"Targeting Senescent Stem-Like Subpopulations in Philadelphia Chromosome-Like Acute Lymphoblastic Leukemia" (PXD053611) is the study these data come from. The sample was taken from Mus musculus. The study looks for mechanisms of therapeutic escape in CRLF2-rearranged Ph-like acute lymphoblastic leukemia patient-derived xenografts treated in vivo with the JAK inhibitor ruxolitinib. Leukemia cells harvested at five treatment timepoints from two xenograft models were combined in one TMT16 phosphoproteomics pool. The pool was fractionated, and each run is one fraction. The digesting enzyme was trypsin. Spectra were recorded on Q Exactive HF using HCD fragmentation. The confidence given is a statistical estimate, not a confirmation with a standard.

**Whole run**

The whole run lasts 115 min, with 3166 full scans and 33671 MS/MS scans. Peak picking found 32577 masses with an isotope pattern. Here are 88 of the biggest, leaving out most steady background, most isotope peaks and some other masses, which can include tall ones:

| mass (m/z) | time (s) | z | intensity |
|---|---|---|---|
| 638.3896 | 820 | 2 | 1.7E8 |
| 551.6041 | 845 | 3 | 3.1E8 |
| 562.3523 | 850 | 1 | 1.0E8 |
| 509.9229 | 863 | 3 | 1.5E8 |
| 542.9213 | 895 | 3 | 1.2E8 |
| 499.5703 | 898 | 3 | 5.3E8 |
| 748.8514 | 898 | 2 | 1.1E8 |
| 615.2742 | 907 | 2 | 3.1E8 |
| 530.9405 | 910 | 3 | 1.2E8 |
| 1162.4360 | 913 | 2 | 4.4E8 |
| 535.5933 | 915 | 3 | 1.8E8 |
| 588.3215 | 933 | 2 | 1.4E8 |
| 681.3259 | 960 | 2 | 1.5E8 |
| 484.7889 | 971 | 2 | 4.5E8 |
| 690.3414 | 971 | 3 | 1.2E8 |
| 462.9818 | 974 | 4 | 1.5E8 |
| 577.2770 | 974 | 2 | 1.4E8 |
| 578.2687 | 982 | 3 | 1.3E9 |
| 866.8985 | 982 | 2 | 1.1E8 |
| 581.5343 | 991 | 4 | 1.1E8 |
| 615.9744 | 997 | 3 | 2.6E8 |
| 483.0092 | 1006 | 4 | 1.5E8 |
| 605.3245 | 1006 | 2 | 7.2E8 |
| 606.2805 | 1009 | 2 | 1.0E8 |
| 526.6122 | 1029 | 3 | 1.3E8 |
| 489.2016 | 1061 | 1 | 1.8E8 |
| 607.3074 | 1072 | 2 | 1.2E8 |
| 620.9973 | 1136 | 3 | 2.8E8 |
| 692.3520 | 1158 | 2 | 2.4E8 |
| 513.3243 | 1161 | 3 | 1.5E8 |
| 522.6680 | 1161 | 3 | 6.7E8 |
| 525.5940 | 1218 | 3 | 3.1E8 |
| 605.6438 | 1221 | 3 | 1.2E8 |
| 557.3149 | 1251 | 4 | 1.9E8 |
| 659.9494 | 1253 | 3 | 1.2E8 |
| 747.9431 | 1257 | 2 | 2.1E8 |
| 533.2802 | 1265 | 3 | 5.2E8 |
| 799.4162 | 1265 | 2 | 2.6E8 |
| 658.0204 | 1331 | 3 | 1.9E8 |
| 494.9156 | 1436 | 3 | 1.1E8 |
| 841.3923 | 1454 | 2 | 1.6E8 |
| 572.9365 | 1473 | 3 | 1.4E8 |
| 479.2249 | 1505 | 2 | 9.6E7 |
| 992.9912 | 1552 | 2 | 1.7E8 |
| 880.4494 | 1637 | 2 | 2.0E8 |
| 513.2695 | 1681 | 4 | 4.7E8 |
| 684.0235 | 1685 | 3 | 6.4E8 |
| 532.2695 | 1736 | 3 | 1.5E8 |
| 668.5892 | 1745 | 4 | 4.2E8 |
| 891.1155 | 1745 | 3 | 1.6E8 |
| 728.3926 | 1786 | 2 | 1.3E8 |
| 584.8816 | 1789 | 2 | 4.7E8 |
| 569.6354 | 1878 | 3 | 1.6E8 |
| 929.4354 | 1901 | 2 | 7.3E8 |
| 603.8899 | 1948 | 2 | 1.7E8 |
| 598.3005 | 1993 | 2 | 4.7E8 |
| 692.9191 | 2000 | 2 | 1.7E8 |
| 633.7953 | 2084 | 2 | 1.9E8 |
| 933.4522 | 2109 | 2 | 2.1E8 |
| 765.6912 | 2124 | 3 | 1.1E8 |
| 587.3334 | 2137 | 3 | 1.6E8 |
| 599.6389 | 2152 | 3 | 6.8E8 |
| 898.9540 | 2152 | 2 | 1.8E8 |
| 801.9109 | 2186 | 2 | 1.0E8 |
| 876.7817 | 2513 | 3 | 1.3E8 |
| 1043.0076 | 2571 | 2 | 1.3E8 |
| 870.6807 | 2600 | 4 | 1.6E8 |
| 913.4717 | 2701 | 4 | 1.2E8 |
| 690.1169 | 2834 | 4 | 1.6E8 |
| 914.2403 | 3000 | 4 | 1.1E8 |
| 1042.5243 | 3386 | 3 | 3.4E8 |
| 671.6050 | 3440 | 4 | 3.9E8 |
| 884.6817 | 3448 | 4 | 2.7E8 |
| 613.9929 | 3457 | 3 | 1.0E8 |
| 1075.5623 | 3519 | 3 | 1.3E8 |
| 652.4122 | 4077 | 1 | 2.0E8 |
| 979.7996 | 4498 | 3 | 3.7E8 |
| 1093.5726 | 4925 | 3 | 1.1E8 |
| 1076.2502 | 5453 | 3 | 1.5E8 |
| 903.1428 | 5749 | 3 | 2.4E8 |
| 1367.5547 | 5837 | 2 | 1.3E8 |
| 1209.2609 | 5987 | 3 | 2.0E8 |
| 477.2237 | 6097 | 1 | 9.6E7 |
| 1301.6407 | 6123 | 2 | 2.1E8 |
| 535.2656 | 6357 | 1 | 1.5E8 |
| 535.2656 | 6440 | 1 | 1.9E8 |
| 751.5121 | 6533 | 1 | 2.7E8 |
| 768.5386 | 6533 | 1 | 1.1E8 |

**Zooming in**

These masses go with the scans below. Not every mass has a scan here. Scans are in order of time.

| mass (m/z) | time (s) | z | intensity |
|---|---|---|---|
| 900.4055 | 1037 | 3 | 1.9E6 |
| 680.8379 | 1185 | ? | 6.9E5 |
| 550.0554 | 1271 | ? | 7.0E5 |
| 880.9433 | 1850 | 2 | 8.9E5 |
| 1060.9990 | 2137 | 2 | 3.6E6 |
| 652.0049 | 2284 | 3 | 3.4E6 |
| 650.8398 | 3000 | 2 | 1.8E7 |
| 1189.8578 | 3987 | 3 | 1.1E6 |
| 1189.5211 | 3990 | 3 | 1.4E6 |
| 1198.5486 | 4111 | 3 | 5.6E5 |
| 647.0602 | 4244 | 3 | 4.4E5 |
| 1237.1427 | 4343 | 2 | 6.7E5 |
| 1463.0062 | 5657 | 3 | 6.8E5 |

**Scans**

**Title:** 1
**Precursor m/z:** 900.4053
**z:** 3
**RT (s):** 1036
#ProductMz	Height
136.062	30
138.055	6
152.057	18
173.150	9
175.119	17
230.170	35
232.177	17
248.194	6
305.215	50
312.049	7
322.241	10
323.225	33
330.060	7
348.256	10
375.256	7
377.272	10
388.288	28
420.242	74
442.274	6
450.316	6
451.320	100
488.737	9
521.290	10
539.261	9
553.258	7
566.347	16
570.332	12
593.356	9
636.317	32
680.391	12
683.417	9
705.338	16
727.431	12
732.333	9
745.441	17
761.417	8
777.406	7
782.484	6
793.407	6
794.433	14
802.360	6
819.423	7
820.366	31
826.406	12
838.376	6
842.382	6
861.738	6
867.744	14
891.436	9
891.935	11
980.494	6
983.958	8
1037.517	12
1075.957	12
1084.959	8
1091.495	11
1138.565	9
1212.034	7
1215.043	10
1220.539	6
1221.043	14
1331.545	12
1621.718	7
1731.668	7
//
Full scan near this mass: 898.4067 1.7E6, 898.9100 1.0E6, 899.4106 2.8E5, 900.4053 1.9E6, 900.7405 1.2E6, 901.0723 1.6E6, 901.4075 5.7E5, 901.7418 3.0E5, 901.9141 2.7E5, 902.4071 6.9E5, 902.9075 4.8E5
Marked peaks: y1 (451.320); b1 (420.242); cleaved tag (305.215); b3 (636.317); b5-H3PO4 (820.366); b4-H3PO4 (705.338); y2 (566.347); precursor-H3PO4^3+ (867.744); y4 (794.433); b9 (1331.545); b18-H3PO4^2+ (1075.957); y7 (1037.517); y3 (680.391); y18-H3PO4^2+ (1091.495); y14^2+ isotope (891.935); b2 (521.290); y8 (1138.565); b6-H3PO4^2+ (488.737); b11-H3PO4^2+ (732.333); y14^2+ (891.436); y4-NH3 (777.406); b13-H3PO4 (1621.718); b7-H3PO4^2+ (553.258); y6 (980.494)
Rank 1: (tmtpro)-DTDS(ph)DREAGTETGGENNDK(tmtpro)
Estimated probability: 0.98
Other possibilities: nothing close

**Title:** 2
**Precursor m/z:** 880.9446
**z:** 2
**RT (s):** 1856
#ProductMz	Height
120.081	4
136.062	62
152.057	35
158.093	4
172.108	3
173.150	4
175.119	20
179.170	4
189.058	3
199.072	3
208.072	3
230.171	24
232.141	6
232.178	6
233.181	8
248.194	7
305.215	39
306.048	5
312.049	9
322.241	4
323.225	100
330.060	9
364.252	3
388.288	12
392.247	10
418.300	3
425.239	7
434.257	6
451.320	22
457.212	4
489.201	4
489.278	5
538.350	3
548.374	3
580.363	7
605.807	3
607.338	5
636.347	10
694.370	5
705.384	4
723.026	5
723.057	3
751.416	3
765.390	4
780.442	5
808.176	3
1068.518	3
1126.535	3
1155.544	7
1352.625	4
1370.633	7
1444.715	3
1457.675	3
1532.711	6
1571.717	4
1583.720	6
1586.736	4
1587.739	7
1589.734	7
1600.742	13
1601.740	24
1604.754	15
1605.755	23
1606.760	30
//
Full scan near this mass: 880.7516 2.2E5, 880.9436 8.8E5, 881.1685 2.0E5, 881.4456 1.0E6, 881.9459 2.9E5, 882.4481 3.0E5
Marked peaks: cleaved tag (305.215); y1 (175.119); b1 (392.247); y6 (636.347); y2 (232.141); b3 (607.338); b4 (694.370); y5 (489.278); y1-NH3 (158.093); immonium F (120.081); y7 (765.390); a1 (364.252)
Rank 1: (tmtpro)-SSQSSSQQ(deam)FSGIGR
Estimated probability: 0.85
Other possibilities: nothing close

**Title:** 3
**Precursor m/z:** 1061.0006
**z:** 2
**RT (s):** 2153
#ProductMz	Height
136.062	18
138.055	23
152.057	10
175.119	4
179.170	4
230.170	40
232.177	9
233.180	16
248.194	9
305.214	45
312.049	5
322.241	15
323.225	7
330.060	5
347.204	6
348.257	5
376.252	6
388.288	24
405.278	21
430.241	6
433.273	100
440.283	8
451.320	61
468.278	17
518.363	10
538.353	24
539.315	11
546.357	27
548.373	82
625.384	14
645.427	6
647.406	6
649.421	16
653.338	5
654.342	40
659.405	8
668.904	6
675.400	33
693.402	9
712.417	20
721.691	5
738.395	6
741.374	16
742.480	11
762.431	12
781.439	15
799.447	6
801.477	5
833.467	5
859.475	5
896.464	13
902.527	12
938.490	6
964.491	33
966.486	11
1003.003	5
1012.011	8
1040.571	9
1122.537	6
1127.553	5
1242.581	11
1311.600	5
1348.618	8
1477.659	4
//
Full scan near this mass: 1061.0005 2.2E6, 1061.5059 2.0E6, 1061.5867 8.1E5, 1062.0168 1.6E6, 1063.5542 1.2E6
Marked peaks: b1 (433.273); y1 (451.320); cleaved tag (305.214); b3 (675.400); b6 (964.491); b2 (546.357); y2 (538.353); a1 (405.278); y4 (712.417); y5-H3PO4 (781.439); y3 (625.384); y6-H3PO4 (896.464); b4 (762.431); b8 (1242.581); a2 (518.363); precursor-H3PO4^2+ (1012.011); y10-H3PO4 (1348.618); a3 (647.406); b7 (1127.553); b9-H3PO4 (1311.600); y11-H3PO4 (1477.659)
Rank 1: (tmtpro)-QIESSDYDS(ph)SSSK(tmtpro)
Estimated probability: 0.98
Other possibilities: nothing close

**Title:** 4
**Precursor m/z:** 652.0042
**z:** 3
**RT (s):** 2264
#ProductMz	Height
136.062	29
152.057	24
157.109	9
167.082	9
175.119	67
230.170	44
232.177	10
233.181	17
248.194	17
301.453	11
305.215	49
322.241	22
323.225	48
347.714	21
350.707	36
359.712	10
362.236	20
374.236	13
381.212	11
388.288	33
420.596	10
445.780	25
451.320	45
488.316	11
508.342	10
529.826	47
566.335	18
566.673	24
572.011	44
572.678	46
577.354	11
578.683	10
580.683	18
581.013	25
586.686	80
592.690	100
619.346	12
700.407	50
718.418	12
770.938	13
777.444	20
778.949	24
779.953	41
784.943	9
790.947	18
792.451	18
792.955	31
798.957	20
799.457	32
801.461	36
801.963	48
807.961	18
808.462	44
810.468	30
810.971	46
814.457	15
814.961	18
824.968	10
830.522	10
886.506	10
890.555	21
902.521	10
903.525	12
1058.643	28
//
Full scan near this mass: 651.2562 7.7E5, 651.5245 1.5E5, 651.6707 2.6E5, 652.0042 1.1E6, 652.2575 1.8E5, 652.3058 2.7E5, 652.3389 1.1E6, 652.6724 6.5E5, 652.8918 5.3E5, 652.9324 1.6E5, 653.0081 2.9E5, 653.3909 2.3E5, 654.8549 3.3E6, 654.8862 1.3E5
Marked peaks: y1 (175.119); cleaved tag (305.215); y6^2+ (529.826); y6 (1058.643); y4^2+ (445.780); y4 (890.555); precursor-H3PO4^3+ (619.346); y1-H2O (157.109)
Rank 1: (tmtpro)-S(ph)RTS(ph)PAPWK(tmtpro)R
Estimated probability: 0.70
Other possibilities: (tmtpro)-S(ph)RT(ph)SPAPWK(tmtpro)R [0.10]; (tmtpro)-SRT(ph)S(ph)PAPWK(tmtpro)R [0.05]

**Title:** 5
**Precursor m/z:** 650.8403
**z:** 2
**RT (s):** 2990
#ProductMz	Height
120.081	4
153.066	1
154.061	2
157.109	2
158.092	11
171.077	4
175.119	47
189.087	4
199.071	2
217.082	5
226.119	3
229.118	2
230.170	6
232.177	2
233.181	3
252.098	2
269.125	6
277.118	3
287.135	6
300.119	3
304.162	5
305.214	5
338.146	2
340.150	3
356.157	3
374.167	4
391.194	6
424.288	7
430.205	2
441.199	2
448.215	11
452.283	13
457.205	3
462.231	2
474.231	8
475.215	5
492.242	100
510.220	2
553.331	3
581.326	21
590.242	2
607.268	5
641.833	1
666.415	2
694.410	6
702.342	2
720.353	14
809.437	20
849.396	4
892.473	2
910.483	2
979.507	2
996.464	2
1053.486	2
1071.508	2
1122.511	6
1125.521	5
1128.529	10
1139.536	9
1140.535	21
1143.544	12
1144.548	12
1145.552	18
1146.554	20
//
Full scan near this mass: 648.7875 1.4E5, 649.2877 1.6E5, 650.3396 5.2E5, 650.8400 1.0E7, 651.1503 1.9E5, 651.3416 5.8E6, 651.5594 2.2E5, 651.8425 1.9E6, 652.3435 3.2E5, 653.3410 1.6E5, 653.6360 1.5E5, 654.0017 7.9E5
Marked peaks: y4 (492.242); y1 (175.119); b2 (581.326); b4 (809.437); y6 (720.353); b1 (452.283); y1-NH3 (158.092); y4-H2O (474.231); a1 (424.288); y3 (391.194); b3 (694.410); y2-NH3 (287.135); internal DT (217.082); y5 (607.268); cleaved tag (305.214); y2 (304.162); y4-NH3 (475.215); immonium F (120.081); internal TS (189.087); y3-NH3 (374.167); y7 (849.396); internal TS-H2O (171.077); a2 (553.331); y1-H2O (157.109); b5-H2O (892.473); b6-H2O (979.507); internal LD (229.118); y5-NH3 (590.242); internal DT-H2O (199.071); b5 (910.483); y6-H2O (702.342); a3 (666.415); precursor-H2O^2+ (641.833)
Rank 1: (tmtpro)-FELDTSER
Estimated probability: 0.99
Other possibilities: nothing close

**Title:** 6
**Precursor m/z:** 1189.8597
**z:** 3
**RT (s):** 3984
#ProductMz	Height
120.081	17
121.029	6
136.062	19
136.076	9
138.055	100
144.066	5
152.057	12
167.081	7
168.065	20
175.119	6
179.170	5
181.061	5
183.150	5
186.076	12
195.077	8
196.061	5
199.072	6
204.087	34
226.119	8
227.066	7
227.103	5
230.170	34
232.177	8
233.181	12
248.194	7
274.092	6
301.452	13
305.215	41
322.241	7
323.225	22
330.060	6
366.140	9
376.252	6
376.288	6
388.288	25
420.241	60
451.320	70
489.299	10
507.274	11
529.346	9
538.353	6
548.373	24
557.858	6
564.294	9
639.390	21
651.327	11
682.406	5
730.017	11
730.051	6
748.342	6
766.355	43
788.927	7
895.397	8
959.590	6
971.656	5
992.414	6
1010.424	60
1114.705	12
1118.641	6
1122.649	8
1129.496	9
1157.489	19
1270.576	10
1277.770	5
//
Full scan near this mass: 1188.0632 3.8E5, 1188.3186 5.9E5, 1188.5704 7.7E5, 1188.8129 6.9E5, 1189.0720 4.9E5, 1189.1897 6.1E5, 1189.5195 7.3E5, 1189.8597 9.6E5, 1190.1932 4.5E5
Marked peaks: y1 (451.320); b7 (1010.424); b1 (420.241); b5 (766.355); cleaved tag (305.215); y6^2+ (639.390); b8 (1157.489); immonium F (120.081); y5 (1114.705); b2 (507.274); b4 (651.327); b9 (1270.576); immonium Y (136.076); y4^2+ (529.346); a8 (1129.496); b3 (564.294); b6 (895.397); y9-H3PO4^2+ (788.927); b5-H2O (748.342); b7-H2O (992.414); y5^2+ (557.858); y6 (1277.770)
Rank 1: (tmtpro)-DSGSDEDFLM(ox)EDDDDS(ph)DYGSSK(tmtpro)K(tmtpro) as its M+2 isotope
Estimated probability: 0.99
Other possibilities: nothing close

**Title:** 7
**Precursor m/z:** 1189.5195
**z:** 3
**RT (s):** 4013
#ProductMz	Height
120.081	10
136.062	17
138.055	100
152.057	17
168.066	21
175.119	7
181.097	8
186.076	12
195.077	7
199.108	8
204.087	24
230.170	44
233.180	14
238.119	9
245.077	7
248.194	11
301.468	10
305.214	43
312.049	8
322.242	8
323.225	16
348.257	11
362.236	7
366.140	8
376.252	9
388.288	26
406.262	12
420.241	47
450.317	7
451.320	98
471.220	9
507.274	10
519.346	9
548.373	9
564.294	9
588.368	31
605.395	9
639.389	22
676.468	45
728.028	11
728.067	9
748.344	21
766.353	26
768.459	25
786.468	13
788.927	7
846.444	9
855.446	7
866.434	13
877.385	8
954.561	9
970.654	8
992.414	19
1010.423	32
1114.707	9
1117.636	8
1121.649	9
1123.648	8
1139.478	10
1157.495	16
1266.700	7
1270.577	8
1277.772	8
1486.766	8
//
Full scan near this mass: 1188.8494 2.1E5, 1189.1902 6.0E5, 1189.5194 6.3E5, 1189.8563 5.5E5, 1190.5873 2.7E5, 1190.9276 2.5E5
Marked peaks: y1 (451.320); b1 (420.241); cleaved tag (305.214); b7 (1010.423); b5 (766.353); y6^2+ (639.389); b5-H2O (748.344); b7-H2O (992.414); b8 (1157.495); immonium F (120.081); b8-H2O (1139.478); b2 (507.274); b3 (564.294); y5 (1114.707); y10-H3PO4^2+ (846.444); b9 (1270.577); y3 (970.654); b6-H2O (877.385); y6 (1277.772); y9-H3PO4^2+ (788.927)
Rank 1: (tmtpro)-DSGSDEDFLM(ox)EDDDDS(ph)DYGSSK(tmtpro)K(tmtpro) as its M+1 isotope
Estimated probability: 0.99
Other possibilities: nothing close

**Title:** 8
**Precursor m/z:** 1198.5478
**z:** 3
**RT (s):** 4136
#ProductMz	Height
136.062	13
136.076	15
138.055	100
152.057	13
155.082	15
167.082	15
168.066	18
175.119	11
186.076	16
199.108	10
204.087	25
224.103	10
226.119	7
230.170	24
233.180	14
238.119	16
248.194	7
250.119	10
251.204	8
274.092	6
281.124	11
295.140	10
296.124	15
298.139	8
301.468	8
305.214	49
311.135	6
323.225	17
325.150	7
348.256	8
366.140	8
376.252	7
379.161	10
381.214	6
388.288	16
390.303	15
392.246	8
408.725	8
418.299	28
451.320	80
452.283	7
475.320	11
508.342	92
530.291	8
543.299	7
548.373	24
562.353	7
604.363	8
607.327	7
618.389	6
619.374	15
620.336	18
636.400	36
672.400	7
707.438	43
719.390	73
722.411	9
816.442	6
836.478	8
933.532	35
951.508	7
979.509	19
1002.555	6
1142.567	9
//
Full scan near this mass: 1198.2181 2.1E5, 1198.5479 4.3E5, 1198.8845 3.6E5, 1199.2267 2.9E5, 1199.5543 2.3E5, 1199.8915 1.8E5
Marked peaks: y2 (508.342); y1 (451.320); b4 (719.390); cleaved tag (305.214); y3 (636.400); b1 (418.299); b6 (979.509); a1 (390.303); immonium Y (136.076); y3-NH3 (619.374); b2 (475.320); b7 (1142.567); b3 (604.363); internal PGA (226.119); a6 (951.508); y3-H2O (618.389); b5 (816.442)
Rank 1: (tmtpro)-LGEDPYYT(ph)EN(deam)GGGQGYSSGPGASPETQGK(tmtpro) as its M+1 isotope
Estimated probability: 0.75
Other possibilities: nothing close

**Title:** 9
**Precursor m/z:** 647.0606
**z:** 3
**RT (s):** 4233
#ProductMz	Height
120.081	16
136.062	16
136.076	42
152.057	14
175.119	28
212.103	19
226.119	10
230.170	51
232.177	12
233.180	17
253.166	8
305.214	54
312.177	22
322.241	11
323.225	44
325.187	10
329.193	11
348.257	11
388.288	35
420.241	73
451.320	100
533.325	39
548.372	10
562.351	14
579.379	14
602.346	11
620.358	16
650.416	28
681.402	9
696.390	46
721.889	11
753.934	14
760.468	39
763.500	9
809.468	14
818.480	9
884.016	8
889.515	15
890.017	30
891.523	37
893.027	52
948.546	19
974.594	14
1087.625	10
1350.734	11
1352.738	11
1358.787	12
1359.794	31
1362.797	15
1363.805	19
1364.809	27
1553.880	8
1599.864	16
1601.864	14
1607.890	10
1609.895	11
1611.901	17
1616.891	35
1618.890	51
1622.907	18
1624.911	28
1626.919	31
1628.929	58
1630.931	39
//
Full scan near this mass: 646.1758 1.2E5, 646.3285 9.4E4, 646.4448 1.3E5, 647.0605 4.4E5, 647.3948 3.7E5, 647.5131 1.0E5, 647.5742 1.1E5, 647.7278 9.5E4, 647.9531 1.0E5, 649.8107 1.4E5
Marked peaks: y1 (451.320); b1 (420.241); cleaved tag (305.214); b3 (696.390); immonium Y (136.076); b2 (533.325); y10^2+ (760.468); y3 (650.416); b5-NH3 (948.546); y2 (579.379); y2-NH3 (562.351); b4 (809.468); y6 (974.594); internal PNI (325.187); y4 (763.500)
Rank 1: (tmtpro)-DLYIRPNIAQK(tmtpro)
Estimated probability: 0.99
Other possibilities: nothing close

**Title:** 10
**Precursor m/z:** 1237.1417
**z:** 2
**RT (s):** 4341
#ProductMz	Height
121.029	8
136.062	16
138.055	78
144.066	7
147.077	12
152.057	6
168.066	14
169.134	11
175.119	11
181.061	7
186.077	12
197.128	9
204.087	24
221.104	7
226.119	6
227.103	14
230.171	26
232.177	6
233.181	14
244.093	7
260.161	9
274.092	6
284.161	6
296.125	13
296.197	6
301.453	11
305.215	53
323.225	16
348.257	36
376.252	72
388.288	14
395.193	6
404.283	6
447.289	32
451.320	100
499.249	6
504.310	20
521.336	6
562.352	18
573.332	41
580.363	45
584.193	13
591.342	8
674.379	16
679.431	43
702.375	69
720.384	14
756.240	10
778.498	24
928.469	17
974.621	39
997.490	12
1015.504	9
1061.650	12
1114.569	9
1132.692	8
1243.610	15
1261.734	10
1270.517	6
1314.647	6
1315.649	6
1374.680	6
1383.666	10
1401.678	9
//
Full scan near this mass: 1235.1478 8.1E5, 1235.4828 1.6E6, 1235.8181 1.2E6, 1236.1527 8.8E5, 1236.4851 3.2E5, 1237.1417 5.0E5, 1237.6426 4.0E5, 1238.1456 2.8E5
Marked peaks: y1 (451.320); b1 (376.252); b5-H2O (702.375); cleaved tag (305.215); y2 (580.363); y3 (679.431); b4-H2O (573.332); y6 (974.621); a1 (348.257); b2 (447.289); y4 (778.498); b3 (504.310); y2-H2O (562.352); b7-H2O (928.469); b10-H3PO4 (1243.610); internal EP (227.103); b5 (720.384); y7 (1061.650); internal PV-CO (169.134); y9 (1261.734); b9-H3PO4 (1114.569); b8-H3PO4 (1015.504); internal PV (197.128); b12-H3PO4 (1401.678); y8 (1132.692); b4 (591.342); b11-H3PO4 isotope (1315.649); b11-H3PO4 (1314.647); internal SPV (284.161); internal PVV (296.197)
Rank 1: (tmtpro)-AAGSEPES(ph)VEASPVVVEK(tmtpro)
Estimated probability: 0.90
Other possibilities: (tmtpro)-AAGS(ph)EPESVEASPVVVEK(tmtpro) [0.05]

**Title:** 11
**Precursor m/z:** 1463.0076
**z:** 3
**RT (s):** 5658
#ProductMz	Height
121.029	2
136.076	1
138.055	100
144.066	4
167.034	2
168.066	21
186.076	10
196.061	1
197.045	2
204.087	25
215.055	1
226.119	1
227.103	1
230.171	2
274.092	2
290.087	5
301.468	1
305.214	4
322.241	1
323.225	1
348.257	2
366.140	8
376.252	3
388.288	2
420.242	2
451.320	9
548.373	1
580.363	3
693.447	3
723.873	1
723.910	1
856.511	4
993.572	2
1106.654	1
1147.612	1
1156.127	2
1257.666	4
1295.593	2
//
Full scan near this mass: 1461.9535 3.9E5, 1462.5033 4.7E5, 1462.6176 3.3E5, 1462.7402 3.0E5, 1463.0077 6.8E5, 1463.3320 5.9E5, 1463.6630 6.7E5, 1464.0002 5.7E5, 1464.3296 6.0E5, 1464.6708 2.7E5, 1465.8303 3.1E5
Marked peaks: oxonium HexNAc fragment (138.055); oxonium HexNAc (204.087); oxonium HexNAc-2H2O (168.066); oxonium HexNAc-H2O (186.076); y1 (451.320); oxonium HexHexNAc (366.140); oxonium HexNAc fragment (144.066); cleaved tag (305.214); Y1^2+ (1257.666); y4 (856.511); y2 (580.363); y3 (693.447); y5 (993.572); Y0^2+ (1156.127); b1 (420.242); oxonium NeuAc-H2O (274.092); immonium Y (136.076); y6 (1106.654)
Rank 1: (tmtpro)-DNATQEEILHYLEK(tmtpro) plus an N-glycan near 2076 Da; its composition is open
Estimated probability: 0.90
Other possibilities: nothing close

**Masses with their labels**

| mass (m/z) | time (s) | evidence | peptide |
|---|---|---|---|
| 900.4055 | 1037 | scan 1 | (tmtpro)-DTDS(ph)DREAGTETGGENNDK(tmtpro) |
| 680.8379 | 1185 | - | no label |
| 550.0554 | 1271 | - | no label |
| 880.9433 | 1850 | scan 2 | (tmtpro)-SSQSSSQQ(deam)FSGIGR |
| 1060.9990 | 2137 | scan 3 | (tmtpro)-QIESSDYDS(ph)SSSK(tmtpro) |
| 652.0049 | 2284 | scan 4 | (tmtpro)-S(ph)RTS(ph)PAPWK(tmtpro)R (site uncertain) |
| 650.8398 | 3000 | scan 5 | (tmtpro)-FELDTSER |
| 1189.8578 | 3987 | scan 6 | (tmtpro)-DSGSDEDFLM(ox)EDDDDS(ph)DYGSSK(tmtpro)K(tmtpro) as its M+2 isotope |
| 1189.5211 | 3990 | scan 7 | (tmtpro)-DSGSDEDFLM(ox)EDDDDS(ph)DYGSSK(tmtpro)K(tmtpro) as its M+1 isotope |
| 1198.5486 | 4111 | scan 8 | (tmtpro)-LGEDPYYT(ph)EN(deam)GGGQGYSSGPGASPETQGK(tmtpro) as its M+1 isotope (uncertain) |
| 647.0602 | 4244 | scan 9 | (tmtpro)-DLYIRPNIAQK(tmtpro) |
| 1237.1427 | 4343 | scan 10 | (tmtpro)-AAGSEPES(ph)VEASPVVVEK(tmtpro) (site uncertain) |
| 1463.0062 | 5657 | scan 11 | (tmtpro)-DNATQEEILHYLEK(tmtpro), glycosylated (about 2076 Da of glycan, composition uncertain) |